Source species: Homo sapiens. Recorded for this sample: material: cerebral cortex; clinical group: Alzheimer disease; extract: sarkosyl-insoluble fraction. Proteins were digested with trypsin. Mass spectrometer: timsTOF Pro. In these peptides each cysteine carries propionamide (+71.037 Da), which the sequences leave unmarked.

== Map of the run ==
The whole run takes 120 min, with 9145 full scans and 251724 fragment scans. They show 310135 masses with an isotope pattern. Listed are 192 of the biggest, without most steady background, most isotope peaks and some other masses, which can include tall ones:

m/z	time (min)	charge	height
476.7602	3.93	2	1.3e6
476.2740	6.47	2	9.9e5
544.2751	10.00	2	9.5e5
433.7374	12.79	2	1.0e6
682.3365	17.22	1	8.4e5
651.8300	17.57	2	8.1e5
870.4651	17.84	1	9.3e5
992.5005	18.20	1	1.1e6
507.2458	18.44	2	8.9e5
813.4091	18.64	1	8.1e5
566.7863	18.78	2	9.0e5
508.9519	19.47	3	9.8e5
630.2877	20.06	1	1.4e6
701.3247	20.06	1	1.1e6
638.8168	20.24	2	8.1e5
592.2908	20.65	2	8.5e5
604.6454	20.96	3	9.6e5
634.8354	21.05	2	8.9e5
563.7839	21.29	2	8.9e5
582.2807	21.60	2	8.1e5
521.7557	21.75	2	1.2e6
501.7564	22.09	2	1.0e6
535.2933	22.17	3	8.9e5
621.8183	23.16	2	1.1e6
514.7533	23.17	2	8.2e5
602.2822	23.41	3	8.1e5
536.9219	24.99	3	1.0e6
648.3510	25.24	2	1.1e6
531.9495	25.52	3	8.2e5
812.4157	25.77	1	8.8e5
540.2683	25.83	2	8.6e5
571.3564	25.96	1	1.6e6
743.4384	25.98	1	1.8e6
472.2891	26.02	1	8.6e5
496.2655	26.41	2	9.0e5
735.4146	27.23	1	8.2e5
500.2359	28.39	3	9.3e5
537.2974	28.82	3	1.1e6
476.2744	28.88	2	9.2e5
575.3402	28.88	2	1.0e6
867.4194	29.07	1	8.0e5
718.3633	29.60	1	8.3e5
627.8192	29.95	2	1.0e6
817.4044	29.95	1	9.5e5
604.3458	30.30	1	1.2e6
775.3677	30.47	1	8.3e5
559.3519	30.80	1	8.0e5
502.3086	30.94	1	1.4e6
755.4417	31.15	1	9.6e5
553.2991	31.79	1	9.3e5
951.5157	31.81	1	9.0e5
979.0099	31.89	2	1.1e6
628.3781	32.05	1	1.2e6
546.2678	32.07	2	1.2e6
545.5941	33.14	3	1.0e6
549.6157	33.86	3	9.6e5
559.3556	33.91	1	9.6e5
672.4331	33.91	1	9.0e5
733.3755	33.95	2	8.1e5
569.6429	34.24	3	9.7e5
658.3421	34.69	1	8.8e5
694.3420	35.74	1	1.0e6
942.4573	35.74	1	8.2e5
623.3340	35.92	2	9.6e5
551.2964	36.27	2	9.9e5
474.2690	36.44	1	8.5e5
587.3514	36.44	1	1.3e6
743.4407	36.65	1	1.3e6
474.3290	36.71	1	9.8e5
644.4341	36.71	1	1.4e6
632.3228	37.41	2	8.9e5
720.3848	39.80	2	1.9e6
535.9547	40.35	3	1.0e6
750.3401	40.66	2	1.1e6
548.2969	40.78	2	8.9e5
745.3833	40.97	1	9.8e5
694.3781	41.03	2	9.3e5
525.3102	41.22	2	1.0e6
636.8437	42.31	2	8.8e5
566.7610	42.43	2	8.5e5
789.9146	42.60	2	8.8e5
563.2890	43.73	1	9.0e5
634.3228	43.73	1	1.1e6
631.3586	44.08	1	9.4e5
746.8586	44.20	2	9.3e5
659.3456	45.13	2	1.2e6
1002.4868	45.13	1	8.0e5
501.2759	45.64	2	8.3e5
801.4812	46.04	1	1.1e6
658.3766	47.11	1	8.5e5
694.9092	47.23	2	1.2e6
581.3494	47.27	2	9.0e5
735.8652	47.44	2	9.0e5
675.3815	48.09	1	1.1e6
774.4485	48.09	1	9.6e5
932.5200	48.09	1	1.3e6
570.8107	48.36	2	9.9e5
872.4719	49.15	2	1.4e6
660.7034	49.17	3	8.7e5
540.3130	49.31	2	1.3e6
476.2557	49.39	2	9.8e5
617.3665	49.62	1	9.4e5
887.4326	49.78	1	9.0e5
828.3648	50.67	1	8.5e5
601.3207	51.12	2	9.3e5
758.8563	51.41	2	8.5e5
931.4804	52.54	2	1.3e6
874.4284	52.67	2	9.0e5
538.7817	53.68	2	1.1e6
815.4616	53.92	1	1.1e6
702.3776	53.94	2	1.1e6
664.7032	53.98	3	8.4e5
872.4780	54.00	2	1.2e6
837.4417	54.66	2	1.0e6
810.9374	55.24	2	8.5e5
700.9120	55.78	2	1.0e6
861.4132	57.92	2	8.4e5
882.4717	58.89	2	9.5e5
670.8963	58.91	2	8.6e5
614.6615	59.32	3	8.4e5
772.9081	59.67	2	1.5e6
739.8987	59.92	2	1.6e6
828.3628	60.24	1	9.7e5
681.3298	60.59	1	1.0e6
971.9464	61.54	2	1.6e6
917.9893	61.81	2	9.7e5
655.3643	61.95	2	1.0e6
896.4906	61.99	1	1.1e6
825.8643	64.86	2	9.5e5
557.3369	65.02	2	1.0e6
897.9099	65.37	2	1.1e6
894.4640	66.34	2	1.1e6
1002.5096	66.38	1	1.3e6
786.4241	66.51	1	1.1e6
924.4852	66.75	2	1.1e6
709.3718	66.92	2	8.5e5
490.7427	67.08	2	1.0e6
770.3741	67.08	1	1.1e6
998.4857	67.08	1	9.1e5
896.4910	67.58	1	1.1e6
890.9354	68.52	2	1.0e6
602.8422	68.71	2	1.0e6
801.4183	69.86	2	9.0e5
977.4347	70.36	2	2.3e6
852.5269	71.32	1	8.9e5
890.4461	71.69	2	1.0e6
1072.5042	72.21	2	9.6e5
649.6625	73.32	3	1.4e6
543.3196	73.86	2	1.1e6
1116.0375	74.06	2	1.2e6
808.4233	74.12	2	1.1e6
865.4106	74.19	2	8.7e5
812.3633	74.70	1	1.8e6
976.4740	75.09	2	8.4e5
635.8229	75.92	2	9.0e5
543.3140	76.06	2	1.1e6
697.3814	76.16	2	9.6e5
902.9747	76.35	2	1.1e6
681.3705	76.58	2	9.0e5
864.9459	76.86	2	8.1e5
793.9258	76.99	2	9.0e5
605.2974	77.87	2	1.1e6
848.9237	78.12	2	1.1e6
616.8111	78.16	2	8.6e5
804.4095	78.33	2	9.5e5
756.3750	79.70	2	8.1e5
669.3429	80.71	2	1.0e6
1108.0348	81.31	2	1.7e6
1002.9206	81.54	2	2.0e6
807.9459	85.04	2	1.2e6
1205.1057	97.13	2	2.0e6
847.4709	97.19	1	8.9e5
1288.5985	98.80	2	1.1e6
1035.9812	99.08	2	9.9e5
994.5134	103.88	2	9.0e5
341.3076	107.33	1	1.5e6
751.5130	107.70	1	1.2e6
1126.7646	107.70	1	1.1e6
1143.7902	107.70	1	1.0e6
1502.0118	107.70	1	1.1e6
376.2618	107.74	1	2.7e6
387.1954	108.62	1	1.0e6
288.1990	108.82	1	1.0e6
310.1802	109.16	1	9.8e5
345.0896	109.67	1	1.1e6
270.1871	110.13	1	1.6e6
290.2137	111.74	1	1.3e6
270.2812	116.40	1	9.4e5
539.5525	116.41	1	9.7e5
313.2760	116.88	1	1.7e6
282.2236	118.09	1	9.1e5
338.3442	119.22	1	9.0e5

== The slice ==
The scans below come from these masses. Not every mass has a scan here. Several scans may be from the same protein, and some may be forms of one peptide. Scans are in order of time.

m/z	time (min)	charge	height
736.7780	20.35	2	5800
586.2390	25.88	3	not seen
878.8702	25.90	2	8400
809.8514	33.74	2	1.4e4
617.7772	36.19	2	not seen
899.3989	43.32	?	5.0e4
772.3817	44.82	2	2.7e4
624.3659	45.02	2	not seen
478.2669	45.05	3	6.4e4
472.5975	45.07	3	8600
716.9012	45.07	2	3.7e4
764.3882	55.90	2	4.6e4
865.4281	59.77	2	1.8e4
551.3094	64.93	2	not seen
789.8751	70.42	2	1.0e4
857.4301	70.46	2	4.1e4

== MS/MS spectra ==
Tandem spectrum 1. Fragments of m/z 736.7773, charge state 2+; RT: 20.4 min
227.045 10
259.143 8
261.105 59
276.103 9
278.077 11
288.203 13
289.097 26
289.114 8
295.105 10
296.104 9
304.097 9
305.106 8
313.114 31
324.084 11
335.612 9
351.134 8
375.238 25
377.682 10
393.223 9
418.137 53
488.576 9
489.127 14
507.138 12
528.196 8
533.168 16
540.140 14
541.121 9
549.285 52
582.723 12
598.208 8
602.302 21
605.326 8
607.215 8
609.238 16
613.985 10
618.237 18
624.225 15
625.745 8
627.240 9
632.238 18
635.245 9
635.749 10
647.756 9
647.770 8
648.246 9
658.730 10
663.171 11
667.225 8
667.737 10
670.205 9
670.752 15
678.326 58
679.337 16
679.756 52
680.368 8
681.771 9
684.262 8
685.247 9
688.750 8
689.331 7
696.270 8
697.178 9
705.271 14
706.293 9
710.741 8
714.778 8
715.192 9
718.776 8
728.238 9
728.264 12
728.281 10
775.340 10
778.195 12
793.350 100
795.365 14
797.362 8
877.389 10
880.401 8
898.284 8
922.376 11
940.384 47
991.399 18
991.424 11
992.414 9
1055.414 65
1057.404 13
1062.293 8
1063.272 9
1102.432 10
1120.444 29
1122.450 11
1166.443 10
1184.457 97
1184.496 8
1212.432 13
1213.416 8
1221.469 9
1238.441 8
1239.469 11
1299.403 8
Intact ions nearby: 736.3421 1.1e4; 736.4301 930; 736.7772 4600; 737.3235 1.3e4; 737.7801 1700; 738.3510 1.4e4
What each peak is: 261.105 (a2); 276.103 (int(CE-CO)); 288.203 (y2); 289.097 (b2); 304.097 (int(CE)); 375.238 (y3); 418.137 (b3); 507.138 (int(EDM(ox)D)); 533.168 (b4); 549.285 (y4); 647.756 (y10-CH4SO(2+)); 663.171 (b5-NH3); 670.752 (y10-H2O(2+)); 678.326 (y5); 679.756 (y10(2+)); 728.264 (prec-NH3(2+)); 775.340 (y6-H2O); 778.195 (b6-NH3); 793.350 (y6); 922.376 (y7-H2O); 940.384 (y7); 1055.414 (y8); 1166.443 (y9-H2O); 1184.457 (y9)
Rank 1: NCEDM(ox)DECSIR (99%)
Protein: Fibrillin-1 (FBN1, P35555)

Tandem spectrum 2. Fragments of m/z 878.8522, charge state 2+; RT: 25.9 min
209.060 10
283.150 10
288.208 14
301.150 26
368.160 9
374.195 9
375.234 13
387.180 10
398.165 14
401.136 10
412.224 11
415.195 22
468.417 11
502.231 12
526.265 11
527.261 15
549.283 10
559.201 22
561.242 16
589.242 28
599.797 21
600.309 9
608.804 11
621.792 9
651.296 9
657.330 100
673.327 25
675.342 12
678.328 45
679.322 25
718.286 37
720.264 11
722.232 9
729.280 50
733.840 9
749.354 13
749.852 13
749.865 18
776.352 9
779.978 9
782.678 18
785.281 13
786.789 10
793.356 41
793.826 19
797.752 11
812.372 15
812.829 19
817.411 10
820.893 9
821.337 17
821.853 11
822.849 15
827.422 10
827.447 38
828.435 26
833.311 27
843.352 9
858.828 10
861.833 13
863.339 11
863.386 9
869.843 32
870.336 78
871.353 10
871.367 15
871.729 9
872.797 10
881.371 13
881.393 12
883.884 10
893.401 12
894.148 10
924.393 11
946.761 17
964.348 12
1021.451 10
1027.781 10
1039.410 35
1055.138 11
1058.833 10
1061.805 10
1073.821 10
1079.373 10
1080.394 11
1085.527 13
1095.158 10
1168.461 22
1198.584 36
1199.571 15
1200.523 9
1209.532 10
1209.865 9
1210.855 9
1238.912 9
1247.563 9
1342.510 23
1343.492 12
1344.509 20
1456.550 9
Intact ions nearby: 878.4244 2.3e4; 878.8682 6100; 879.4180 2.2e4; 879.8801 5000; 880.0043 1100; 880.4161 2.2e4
Against scan 1, the neutral mass is about 284.15 Da heavier. Shared peaks include scan 1's y2, y3, y4, y5 and y6.
What each peak is: 288.208 (y2); 301.150 (b3); 375.234 (y3); 398.165 (b4-NH3); 415.195 (b4); 549.283 (y4); 561.242 (a5); 589.242 (b5); 678.328 (y5); 718.286 (b6); 720.264 (y11-NH3(2+)); 793.356 (y6); 812.829 (y13-NH3(2+)); 821.337 (y13(2+)); 833.311 (b7); 869.843 (prec-H2O(2+)); 870.336 (prec-NH3(2+)); 924.393 (y7); 964.348 (b8); 1039.410 (y8); 1079.373 (b9); 1168.461 (y9); 1342.510 (y10); 1456.550 (y11)
Rank 1: DGKNCEDMDECSIR (99%)
Protein: Fibrillin-1 (FBN1, P35555)

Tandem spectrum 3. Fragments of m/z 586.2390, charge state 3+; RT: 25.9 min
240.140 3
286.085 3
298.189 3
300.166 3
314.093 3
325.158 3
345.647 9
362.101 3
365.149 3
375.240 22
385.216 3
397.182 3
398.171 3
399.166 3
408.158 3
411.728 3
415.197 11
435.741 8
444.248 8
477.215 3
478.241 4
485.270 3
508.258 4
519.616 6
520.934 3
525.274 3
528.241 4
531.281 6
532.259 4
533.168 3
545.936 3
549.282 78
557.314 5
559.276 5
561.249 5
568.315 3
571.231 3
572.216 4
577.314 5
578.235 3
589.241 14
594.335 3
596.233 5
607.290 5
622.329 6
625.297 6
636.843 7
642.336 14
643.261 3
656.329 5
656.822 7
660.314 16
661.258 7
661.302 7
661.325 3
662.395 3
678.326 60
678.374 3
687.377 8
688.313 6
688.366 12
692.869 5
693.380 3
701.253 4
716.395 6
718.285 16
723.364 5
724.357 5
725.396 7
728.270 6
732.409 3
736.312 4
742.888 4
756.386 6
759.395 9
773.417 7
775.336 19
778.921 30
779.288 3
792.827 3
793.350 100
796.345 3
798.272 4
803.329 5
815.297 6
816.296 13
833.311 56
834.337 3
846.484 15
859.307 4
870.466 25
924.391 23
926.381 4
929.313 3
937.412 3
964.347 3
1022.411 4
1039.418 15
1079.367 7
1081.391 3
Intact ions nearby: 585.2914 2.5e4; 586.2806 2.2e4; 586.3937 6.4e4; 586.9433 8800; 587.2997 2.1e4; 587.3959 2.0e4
The same neutral mass as scan 2, in a different charge state and at about the same time. The peaks in common include scan 2's b8, b9, y3, y4, y5, y6, y7 and y8.
What each peak is: 300.166 (int(GKN)); 362.101 (int(DMD)); 375.240 (y3); 397.182 (y6(2+)); 398.171 (b4-NH3); 408.158 (b7-H2O(2+)); 415.197 (b4); 532.259 (y4-NH3); 533.168 (int(NCED)); 549.282 (y4); 561.249 (a5); 571.231 (b5-H2O); 572.216 (b5-NH3); 589.241 (b5); 660.314 (y5-H2O); 661.302 (y5-NH3); 678.326 (y5); 701.253 (b6-NH3); 718.285 (b6); 775.336 (y6-H2O); 792.827 (y12(2+)); 793.350 (y6); 815.297 (b7-H2O); 816.296 (b7-NH3); 833.311 (b7); 924.391 (y7); 964.347 (b8); 1039.418 (y8); 1079.367 (b9)
Rank 1: DGKNCEDMDECSIR (99%)
Protein: Fibrillin-1 (FBN1, P35555)

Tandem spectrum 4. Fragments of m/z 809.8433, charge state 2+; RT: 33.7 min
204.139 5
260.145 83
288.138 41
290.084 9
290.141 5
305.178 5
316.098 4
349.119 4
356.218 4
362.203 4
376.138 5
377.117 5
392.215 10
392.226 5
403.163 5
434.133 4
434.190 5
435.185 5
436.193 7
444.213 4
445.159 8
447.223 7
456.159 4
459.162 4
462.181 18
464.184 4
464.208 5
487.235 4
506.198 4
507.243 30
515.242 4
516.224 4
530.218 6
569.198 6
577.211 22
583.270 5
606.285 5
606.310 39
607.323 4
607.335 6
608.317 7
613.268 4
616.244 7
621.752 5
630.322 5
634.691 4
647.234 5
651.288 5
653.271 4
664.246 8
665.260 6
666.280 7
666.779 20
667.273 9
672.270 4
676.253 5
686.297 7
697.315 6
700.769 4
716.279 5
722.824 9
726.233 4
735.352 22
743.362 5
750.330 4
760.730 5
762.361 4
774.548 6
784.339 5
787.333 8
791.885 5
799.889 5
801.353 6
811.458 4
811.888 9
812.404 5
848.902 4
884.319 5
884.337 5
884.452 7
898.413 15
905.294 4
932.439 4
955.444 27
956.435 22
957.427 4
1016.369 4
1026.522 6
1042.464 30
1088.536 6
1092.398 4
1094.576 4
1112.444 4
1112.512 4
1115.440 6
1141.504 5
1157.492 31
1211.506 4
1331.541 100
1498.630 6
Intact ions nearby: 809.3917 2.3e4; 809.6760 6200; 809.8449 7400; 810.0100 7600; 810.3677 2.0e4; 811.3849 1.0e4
What each peak is: 260.145 (a2); 288.138 (b2); 305.178 (y3); 392.215 (y4); 403.163 (int(ICN(deam))); 434.133 (int(CN(deam)SG)); 434.190 (a3); 462.181 (b3); 507.243 (y5); 577.211 (b4); 606.310 (y6); 664.246 (b5); 666.280 (y12(2+)); 722.824 (y13(2+)); 735.352 (y7); 884.319 (b7); 898.413 (y8); 955.444 (y9); 1042.464 (y10); 1112.444 (b9); 1157.492 (y11); 1331.541 (y12)
Rank 1: CICN(deam)SGYEVDSTGK (99%)
Protein: Fibrillin-1 (FBN1, P35555)

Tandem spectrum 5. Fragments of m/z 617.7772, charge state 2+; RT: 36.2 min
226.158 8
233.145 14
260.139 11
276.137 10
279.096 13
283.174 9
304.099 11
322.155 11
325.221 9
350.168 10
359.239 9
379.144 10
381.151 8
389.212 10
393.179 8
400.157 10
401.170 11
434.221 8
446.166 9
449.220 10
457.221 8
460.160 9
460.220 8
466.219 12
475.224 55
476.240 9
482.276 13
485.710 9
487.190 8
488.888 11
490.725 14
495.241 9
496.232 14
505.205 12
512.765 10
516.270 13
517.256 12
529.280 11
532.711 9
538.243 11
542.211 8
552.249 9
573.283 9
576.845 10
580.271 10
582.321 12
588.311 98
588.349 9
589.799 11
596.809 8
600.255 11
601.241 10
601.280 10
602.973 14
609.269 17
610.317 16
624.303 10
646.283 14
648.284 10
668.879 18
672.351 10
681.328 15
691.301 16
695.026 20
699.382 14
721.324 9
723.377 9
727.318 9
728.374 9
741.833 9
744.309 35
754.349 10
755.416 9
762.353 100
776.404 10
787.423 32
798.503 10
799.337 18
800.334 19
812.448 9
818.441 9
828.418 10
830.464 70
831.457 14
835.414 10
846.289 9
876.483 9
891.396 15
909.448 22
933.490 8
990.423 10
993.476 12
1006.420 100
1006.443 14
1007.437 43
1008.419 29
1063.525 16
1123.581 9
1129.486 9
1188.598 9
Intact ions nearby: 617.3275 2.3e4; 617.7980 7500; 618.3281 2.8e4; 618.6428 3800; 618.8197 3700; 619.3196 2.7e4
What each peak is: 475.224 (y4); 588.311 (y5); 762.353 (y6); 891.396 (y7); 1006.420 (y8)
Rank 1: DIDECLQN(deam)GR (80%) / DIDECLQ(deam)NGR (15%)
Protein: Fibrillin-1 (FBN1, P35555)

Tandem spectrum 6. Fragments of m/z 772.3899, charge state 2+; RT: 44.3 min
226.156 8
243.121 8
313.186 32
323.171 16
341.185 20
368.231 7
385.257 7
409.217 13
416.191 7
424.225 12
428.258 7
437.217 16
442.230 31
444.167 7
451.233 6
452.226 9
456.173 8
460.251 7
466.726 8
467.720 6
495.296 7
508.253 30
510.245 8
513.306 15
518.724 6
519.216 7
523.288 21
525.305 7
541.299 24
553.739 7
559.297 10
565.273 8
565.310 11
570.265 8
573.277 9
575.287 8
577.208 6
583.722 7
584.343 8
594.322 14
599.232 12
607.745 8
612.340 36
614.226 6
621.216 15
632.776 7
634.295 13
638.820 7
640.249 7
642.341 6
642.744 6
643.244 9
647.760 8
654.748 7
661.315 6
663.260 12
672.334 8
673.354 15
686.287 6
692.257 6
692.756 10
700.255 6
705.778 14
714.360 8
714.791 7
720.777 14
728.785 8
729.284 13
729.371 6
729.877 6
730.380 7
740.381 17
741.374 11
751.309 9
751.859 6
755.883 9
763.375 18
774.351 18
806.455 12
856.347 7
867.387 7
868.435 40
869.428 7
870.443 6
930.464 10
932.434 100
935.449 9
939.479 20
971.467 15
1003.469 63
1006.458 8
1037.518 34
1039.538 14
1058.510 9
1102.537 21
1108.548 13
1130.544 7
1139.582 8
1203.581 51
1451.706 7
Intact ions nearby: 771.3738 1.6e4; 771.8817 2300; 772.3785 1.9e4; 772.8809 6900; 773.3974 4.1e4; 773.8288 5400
What each peak is: 313.186 (a4); 323.171 (b4-H2O); 341.185 (b4); 368.231 (y3-NH3); 385.257 (y3); 424.225 (b5-H2O); 442.230 (b5); 466.726 (y7(2+)); 513.306 (a6); 523.288 (b6-H2O); 525.305 (int(PGVTVA)); 541.299 (b6); 559.297 (y4); 584.343 (a7); 594.322 (b7-H2O); 612.340 (b7); 642.341 (y5-CH4SO); 740.381 (prec-CH4SO(2+)); 763.375 (prec-H2O(2+)); 868.435 (y7-CH4SO); 932.434 (y7); 939.479 (y8-CH4SO); 1003.469 (y8); 1102.537 (y9); 1139.582 (y10-CH4SO); 1203.581 (y10)
Rank 1: SPGVTVAPEM(ox)CPIR (65%) / SPGVTVAP(ox)EMCPIR (25%)
Protein: Fibrillin-1 (FBN1, P35555)

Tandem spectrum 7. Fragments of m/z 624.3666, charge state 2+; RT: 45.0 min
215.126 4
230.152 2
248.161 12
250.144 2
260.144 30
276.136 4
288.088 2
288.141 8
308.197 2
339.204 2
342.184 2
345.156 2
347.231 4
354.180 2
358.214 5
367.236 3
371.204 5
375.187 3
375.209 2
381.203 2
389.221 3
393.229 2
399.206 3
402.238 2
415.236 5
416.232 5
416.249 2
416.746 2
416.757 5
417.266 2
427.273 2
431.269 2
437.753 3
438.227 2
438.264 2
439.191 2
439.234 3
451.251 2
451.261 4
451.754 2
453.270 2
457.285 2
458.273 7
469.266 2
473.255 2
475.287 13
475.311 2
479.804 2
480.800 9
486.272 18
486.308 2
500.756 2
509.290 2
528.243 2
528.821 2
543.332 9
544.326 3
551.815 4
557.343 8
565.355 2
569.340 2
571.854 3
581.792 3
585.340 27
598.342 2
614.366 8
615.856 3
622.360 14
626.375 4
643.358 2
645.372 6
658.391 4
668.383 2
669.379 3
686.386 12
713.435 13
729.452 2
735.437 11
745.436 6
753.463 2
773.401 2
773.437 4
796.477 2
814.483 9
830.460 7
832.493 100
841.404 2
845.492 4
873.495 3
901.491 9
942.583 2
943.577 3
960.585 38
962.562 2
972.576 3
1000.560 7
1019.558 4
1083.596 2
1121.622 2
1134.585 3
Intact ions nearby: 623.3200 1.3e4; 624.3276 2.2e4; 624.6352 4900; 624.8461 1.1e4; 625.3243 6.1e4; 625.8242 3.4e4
What each peak is: 230.152 (y2-H2O); 248.161 (y2); 260.144 (a2); 276.136 (int(FGA)); 288.141 (b2); 347.231 (y3); 358.214 (int(PLF)); 389.221 (int(LFGA)); 399.206 (b3-NH3); 415.236 (int(PLFG)); 416.232 (b3); 416.746 (y8(2+)); 451.251 (b8(2+)); 457.285 (y5-H2O); 475.287 (y5); 480.800 (y9(2+)); 486.272 (int(PLFGA)); 486.308 (int(KPLF)); 528.821 (y10-NH3(2+)); 585.340 (int(PLFGAV)); 615.856 (prec-NH3(2+)); 622.360 (y6); 626.375 (b5); 735.437 (y7); 773.437 (b6); 814.483 (y8-H2O); 830.460 (b7); 832.493 (y8); 873.495 (a8); 901.491 (b8); 942.583 (y9-H2O); 943.577 (y9-NH3); 960.585 (y9); 1000.560 (b9); 1083.596 (b10-H2O)
Rank 1: CIKPLFGAVTK (99%)
Protein: Fibrillin-1 (FBN1, P35555)

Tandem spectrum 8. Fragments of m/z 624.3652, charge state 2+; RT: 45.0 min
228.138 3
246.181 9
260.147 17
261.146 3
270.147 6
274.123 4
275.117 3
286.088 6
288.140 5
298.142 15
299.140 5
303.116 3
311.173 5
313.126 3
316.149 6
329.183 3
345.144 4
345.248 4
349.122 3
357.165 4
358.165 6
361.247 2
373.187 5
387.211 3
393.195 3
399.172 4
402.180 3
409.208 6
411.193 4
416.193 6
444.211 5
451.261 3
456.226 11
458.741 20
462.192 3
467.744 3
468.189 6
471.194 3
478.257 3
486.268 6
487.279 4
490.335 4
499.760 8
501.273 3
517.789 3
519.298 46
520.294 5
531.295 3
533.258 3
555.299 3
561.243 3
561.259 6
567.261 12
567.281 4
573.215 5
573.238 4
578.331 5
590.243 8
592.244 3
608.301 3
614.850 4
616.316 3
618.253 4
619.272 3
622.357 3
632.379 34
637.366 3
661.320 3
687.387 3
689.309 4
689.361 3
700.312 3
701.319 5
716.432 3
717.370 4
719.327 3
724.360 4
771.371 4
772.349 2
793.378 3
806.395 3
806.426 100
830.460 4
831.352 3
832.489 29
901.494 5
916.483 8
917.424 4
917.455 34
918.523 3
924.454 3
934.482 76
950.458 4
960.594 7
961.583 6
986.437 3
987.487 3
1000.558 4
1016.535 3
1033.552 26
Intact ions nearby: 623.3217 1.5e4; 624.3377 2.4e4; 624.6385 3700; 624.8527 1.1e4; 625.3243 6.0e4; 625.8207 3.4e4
What each peak is: 260.147 (a2); 288.140 (b2); 451.261 (b8(2+)); 622.357 (y6); 830.460 (b7); 832.489 (y8); 901.494 (b8); 960.594 (y9); 1000.558 (b9)
Rank 1: CIKPLFGAVTK (40%)
Protein: Fibrillin-1 (FBN1, P35555), if the peptide is right

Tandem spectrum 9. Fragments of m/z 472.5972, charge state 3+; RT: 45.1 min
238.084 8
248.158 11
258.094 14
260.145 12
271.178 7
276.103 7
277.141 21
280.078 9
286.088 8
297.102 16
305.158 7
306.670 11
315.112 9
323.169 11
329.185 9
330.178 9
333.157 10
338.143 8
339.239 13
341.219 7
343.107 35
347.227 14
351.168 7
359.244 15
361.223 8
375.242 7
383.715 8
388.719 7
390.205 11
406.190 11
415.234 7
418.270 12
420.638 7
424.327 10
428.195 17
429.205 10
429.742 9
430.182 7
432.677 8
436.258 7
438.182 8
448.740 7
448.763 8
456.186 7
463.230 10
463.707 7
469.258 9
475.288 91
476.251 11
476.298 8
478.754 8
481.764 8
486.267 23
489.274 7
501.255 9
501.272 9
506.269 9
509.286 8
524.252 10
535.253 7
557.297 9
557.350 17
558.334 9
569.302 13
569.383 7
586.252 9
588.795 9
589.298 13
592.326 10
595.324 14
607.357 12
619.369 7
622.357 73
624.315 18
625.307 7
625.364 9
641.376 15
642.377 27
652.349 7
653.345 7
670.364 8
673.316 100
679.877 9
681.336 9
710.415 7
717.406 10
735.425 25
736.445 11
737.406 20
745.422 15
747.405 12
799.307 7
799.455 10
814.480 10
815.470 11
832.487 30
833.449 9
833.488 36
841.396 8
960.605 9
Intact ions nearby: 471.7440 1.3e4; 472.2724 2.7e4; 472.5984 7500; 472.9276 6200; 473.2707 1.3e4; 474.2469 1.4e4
Relative to scan 7, this peptide measures about 168.05 Da heavier. Shared peaks include scan 7's y2, y3, y5, y6, y8 and y9. Shifted by that mass: scan 7's b2 to 456.186 (b4 here).
What each peak is: 248.158 (y2); 315.112 (a3); 339.239 (int(IKP)); 343.107 (b3); 347.227 (y3); 415.234 (int(PLFG)); 418.270 (y4); 428.195 (a4); 438.182 (b4-H2O); 456.186 (b4); 475.288 (y5); 486.267 (int(PLFGA)); 622.357 (y6); 653.345 (a6); 679.877 (y12(2+)); 681.336 (b6); 814.480 (y8-H2O); 815.470 (y8-NH3); 832.487 (y8); 960.605 (y9)
Rank 1: GQ(-nh3)CIKPLFGAVTK (75%)
Protein: Fibrillin-1 (FBN1, P35555), if the peptide is right

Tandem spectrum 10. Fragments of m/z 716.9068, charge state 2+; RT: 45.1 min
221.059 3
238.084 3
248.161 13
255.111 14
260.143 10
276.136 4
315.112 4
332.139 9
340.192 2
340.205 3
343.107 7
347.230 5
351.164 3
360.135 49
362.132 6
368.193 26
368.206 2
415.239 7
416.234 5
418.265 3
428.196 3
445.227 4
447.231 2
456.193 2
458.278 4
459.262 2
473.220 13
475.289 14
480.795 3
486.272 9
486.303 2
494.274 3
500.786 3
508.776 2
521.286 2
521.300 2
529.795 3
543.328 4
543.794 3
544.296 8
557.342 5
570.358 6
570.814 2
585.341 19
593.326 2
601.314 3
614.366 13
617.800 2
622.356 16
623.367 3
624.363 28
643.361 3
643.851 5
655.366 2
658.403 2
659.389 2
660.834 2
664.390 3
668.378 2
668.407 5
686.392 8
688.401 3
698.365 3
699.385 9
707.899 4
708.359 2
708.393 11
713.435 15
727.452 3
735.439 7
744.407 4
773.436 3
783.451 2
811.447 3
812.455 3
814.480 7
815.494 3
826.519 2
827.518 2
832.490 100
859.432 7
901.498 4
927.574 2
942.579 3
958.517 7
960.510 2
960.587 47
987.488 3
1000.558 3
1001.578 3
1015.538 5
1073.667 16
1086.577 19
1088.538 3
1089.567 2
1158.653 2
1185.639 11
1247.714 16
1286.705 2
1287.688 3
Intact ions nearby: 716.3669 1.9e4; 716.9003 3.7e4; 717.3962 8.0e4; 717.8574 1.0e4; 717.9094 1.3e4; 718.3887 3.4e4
Relative to scan 7, this peptide measures about 185.08 Da heavier. The peaks in common include scan 7's y2, y3, y5, y6, y7, y8, y9 and y9(2+). Shifted by that mass: that scan's b2 to 473.220 (b4 here), b3 to 601.314 (b5 here), b5 to 811.447 (b7 here), b6 to 958.517 (b8 here), b7 to 1015.538 (b9 here).
What each peak is: 248.161 (y2); 276.136 (int(FGA)); 332.139 (a3); 343.107 (b3-NH3); 347.230 (y3); 360.135 (b3); 416.234 (int(CIK)); 418.265 (y4); 456.193 (b4-NH3); 473.220 (b4); 475.289 (y5); 480.795 (y9(2+)); 486.272 (int(PLFGA)); 543.794 (b10(2+)); 585.341 (int(PLFGAV)); 593.326 (b11(2+)); 601.314 (b5); 622.356 (y6); 624.363 (y11(2+)); 643.851 (b12(2+)); 688.401 (y12(2+)); 698.365 (b6); 707.899 (prec-H2O(2+)); 708.393 (prec-NH3(2+)); 735.439 (y7); 783.451 (a7); 811.447 (b7); 814.480 (y8-H2O); 832.490 (y8); 942.579 (y9-H2O); 958.517 (b8); 960.587 (y9); 1015.538 (b9); 1073.667 (y10); 1086.577 (b10); 1185.639 (b11); 1247.714 (y11); 1286.705 (b12)
Rank 1: GQCIKPLFGAVTK (99%)
Protein: Fibrillin-1 (FBN1, P35555)

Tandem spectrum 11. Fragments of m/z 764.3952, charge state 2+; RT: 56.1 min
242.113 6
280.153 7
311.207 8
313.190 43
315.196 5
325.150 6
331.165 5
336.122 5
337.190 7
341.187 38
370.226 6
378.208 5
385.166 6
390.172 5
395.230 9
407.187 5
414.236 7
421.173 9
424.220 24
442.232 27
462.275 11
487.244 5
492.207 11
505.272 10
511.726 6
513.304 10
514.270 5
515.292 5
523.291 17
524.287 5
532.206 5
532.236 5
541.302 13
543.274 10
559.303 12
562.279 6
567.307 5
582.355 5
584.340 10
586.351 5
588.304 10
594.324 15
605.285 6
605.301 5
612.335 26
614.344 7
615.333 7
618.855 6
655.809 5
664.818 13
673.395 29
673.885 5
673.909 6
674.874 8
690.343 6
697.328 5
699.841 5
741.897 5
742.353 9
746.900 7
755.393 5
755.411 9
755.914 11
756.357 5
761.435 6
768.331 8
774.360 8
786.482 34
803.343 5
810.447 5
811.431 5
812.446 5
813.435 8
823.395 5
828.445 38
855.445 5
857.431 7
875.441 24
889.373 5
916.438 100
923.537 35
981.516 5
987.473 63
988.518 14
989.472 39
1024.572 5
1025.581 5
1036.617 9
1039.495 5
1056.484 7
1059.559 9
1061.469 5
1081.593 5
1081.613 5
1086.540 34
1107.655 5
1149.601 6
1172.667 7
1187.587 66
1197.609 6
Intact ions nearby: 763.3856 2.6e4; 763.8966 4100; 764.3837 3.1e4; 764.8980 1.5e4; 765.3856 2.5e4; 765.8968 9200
What each peak is: 242.113 (b3); 341.187 (b4); 414.236 (a5); 424.220 (b5-H2O); 442.232 (b5); 513.304 (a6); 523.291 (b6-H2O); 541.302 (b6); 559.303 (y4); 584.340 (a7); 594.324 (b7-H2O); 612.335 (b7); 690.343 (y5); 916.438 (y7); 987.473 (y8); 1086.540 (y9); 1187.587 (y10)
Rank 1: SPGVTVAPEMCPIR (99%)
Protein: Fibrillin-1 (FBN1, P35555)

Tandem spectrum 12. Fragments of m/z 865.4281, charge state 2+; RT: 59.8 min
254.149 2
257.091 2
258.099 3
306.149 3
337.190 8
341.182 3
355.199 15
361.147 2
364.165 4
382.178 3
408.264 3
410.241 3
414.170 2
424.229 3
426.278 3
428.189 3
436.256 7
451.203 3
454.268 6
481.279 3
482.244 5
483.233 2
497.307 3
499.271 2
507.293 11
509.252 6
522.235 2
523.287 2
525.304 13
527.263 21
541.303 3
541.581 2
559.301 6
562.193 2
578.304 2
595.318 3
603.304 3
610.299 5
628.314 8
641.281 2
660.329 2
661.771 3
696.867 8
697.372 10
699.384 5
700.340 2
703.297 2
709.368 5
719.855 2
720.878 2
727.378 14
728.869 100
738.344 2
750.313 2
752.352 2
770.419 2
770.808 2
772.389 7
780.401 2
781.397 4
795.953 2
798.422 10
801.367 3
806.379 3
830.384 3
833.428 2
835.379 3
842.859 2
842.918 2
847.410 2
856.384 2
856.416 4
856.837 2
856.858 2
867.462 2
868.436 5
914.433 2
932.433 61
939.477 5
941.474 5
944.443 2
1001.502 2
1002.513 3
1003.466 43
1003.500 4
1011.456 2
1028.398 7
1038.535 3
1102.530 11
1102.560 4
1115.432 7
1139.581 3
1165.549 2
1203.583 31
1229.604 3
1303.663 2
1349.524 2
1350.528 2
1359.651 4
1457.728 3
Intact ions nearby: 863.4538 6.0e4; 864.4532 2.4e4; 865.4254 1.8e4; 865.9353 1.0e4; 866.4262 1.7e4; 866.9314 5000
What each peak is: 254.149 (int(PGV)); 341.182 (int(SPGV)); 355.199 (int(PGVT)); 428.189 (b4); 454.268 (int(PGVTV)); 509.252 (b5-H2O); 525.304 (int(PGVTVA)); 527.263 (b5); 559.301 (y4); 610.299 (b6-H2O); 628.314 (b6); 696.867 (y13-CH4SO(2+)); 697.372 (y13-CH4SO(2+) 13C); 699.384 (a7); 709.368 (b7-H2O); 719.855 (y13-H2O(2+)); 727.378 (b7); 728.869 (y13(2+)); 770.419 (a8); 772.389 (y14(2+)); 780.401 (b8-H2O); 798.422 (b8); 833.428 (prec-CH4SO(2+)); 835.379 (y6); 856.416 (prec-H2O(2+)); 868.436 (y7-CH4SO); 914.433 (y7-H2O); 932.433 (y7); 939.477 (y8-CH4SO); 1003.466 (y8); 1038.535 (y9-CH4SO); 1102.530 (y9); 1139.581 (y10-CH4SO); 1203.583 (y10); 1359.651 (y12)
Rank 1: WSPGVTVAPEM(ox)CPIR (95%)
Protein: Fibrillin-1 (FBN1, P35555)

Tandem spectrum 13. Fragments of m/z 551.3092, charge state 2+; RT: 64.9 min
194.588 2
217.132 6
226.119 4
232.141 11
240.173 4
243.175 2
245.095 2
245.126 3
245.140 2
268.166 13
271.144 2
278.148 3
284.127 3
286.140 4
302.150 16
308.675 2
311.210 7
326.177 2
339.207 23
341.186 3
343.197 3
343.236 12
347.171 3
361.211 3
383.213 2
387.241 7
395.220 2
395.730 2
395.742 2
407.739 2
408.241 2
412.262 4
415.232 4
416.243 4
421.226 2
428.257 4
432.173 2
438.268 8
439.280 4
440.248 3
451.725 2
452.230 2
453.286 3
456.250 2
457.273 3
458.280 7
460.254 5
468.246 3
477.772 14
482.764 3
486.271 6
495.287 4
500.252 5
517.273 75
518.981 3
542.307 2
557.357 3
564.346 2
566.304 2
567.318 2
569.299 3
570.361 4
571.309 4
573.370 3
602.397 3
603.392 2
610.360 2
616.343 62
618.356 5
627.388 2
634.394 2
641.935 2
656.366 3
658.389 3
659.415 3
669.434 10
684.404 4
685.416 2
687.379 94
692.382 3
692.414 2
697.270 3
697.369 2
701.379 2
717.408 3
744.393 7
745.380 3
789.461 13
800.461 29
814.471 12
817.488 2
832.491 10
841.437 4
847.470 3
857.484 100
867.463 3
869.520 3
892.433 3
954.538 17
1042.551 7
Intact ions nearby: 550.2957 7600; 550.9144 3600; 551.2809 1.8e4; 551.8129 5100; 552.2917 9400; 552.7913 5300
What each peak is: 217.132 (a2); 232.141 (y2); 245.126 (b2); 268.166 (int(PGL)); 286.140 (int(GLD)); 302.150 (b3); 308.675 (y6(2+)); 347.171 (y3); 387.241 (a4); 415.232 (b4); 438.268 (int(PGLAV)); 458.280 (a5); 460.254 (y4); 477.772 (y10(2+)); 486.271 (b5); 500.252 (y5-NH3); 517.273 (y5); 542.307 (prec-H2O(2+)); 616.343 (y6); 687.379 (y7); 800.461 (y8); 857.484 (y9); 954.538 (y10)
Rank 1: FPGLAVGLDGR (99%)
Protein: Fibrillin-1 (FBN1, P35555)

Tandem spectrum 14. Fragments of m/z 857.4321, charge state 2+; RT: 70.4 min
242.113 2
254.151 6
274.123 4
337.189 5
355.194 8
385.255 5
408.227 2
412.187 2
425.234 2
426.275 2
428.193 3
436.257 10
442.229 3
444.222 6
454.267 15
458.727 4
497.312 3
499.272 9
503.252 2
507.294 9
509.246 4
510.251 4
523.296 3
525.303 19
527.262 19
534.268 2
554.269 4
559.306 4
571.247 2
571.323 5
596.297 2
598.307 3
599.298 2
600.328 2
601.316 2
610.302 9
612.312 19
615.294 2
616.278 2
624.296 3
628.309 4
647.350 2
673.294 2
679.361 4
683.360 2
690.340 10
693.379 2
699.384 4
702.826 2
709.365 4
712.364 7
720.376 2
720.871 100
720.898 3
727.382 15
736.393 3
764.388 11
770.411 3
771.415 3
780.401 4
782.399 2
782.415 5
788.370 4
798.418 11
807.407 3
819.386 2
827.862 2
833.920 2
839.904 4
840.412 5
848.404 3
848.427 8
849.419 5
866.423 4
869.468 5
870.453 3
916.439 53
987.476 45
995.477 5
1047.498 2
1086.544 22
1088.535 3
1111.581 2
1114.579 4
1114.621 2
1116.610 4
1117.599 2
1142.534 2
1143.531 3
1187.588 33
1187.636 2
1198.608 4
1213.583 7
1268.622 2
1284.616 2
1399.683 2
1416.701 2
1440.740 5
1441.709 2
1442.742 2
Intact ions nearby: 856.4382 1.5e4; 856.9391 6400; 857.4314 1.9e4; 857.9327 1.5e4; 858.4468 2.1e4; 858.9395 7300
Against scan 12, this peptide measures about 15.99 Da lighter. The peaks in common include scan 12's b4, b5, b6, b7, b8 and y4. Moved by the same mass: that scan's y6 to 819.386, y7 to 916.439, y8 to 987.476, y9 to 1086.544, y10 to 1187.588.
What each peak is: 242.113 (int(SPG)); 254.151 (int(PGV)); 274.123 (b2); 385.255 (y3); 428.193 (b4); 454.267 (int(PGVTV)); 458.727 (y7(2+)); 509.246 (b5-H2O); 525.303 (int(PGVTVA)); 527.262 (b5); 559.306 (y4); 610.302 (b6-H2O); 628.309 (b6); 690.340 (y5); 699.384 (a7); 709.365 (b7-H2O); 712.364 (y13-NH3(2+)); 720.871 (y13(2+)); 727.382 (b7); 764.388 (y14(2+)); 780.401 (b8-H2O); 798.418 (b8); 819.386 (y6); 848.427 (prec-H2O(2+)); 916.439 (y7); 987.476 (y8); 1086.544 (y9); 1187.588 (y10); 1440.740 (y13)
Rank 1: WSPGVTVAPEMCPIR (99%)
Protein: Fibrillin-1 (FBN1, P35555)

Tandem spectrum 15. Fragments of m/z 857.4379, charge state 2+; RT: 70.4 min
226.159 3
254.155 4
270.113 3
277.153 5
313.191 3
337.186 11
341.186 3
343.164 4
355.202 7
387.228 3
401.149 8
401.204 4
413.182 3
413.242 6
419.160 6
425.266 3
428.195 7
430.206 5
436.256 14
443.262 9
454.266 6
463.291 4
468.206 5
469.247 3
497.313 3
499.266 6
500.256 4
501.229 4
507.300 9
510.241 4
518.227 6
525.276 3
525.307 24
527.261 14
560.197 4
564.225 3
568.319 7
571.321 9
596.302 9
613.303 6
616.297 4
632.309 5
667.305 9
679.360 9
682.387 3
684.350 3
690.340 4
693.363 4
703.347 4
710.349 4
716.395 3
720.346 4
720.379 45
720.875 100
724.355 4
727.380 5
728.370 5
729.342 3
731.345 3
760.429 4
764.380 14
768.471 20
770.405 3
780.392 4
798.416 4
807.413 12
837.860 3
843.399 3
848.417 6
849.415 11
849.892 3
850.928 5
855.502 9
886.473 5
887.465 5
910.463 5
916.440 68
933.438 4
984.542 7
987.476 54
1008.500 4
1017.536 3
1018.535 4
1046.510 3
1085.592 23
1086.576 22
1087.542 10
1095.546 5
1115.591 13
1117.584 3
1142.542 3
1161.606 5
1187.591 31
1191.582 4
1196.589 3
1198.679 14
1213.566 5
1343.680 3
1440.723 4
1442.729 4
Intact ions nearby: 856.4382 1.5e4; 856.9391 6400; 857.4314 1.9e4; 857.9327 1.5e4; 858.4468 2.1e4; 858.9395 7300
The same precursor as scan 14 and at about the same time. Recurring here: scan 14's b8, y5, y7, y8, y10, y13, y13(2+) and y14(2+).
What each peak is: 428.195 (b4); 454.266 (int(PGVTV)); 499.266 (a5); 525.307 (int(PGVTVA)); 527.261 (b5); 690.340 (y5); 720.875 (y13(2+)); 727.380 (b7); 764.380 (y14(2+)); 798.416 (b8); 848.417 (prec-H2O(2+)); 916.440 (y7); 987.476 (y8); 1187.591 (y10); 1343.680 (y12); 1440.723 (y13)
Rank 1: WSPGVTVAPEMCPIR (99%)
Protein: Fibrillin-1 (FBN1, P35555)

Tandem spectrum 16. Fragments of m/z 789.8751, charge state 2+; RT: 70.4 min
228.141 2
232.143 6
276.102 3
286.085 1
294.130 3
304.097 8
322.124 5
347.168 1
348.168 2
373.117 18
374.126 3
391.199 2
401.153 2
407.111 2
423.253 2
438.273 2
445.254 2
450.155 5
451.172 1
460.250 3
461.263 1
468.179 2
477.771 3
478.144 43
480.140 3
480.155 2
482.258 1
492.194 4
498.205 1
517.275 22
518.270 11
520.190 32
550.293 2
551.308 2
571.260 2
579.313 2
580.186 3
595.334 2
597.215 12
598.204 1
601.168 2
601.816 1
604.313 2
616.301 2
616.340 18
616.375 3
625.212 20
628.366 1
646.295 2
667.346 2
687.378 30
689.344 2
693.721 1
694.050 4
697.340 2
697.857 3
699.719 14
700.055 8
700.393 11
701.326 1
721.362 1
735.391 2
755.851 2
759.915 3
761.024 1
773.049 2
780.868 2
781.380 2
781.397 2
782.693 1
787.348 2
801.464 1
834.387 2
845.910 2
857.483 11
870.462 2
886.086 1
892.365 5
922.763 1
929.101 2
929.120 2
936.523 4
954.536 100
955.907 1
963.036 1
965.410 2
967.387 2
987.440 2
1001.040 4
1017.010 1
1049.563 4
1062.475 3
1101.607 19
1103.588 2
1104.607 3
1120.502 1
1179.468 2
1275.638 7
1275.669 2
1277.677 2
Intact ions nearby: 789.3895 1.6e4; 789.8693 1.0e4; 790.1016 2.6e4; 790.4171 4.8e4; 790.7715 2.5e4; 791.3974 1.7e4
Relative to scan 13, this peptide measures about 477.13 Da heavier. Recurring here: that scan's y3, y4, y5, y6, y7, y9, y10 and y10(2+). Shifted by that mass: scan 13's b4 to 892.365 (b7 here).
What each peak is: 232.143 (y2); 276.102 (a2); 286.085 (b2-H2O); 294.130 (int(CF-CO)); 304.097 (b2); 322.124 (int(CF)); 347.168 (y3); 438.273 (int(PGLAV)); 460.250 (y4); 477.771 (y10(2+)); 478.144 (b3); 517.275 (y5); 551.308 (y11(2+)); 597.215 (a4); 616.340 (y6); 625.212 (b4); 687.378 (y7); 780.868 (prec-H2O(2+)); 857.483 (y9); 892.365 (b7); 936.523 (y10-H2O); 954.536 (y10); 1062.475 (b9); 1101.607 (y11); 1275.638 (y12)
Rank 1: CECFPGLAVGLDGR (99%)
Protein: Fibrillin-1 (FBN1, P35555)

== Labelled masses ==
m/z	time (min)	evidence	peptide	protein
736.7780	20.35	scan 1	NCEDM(ox)DECSIR	FBN1
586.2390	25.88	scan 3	DGKNCEDMDECSIR	FBN1
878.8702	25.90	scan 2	DGKNCEDMDECSIR	FBN1
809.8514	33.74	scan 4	CICN(deam)SGYEVDSTGK	FBN1
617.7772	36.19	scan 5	DIDECLQN(deam)GR (site uncertain)	FBN1
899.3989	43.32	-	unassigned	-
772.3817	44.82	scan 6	SPGVTVAPEM(ox)CPIR (site uncertain)	FBN1
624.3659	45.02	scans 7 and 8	CIKPLFGAVTK	FBN1
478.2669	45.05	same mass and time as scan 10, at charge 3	GQCIKPLFGAVTK	FBN1
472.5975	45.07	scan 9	GQ(-nh3)CIKPLFGAVTK (uncertain)	FBN1, if the peptide is right
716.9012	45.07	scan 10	GQCIKPLFGAVTK	FBN1
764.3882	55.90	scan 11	SPGVTVAPEMCPIR	FBN1
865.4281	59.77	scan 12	WSPGVTVAPEM(ox)CPIR	FBN1
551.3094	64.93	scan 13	FPGLAVGLDGR	FBN1
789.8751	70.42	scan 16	CECFPGLAVGLDGR	FBN1
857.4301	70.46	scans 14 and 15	WSPGVTVAPEMCPIR	FBN1

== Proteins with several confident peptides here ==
- Scans 1, 2, 3, 4, 5, 6, 7, 10, 11, 12, 13, 14, 15 and 16: 10 peptides of Fibrillin-1 (FBN1, P35555). These scans cover residues 366-380, 530-539, 566-579, 637-650, 668-680 and 748-761 of its 2871 residues. Scans 8 and 9 may belong here too.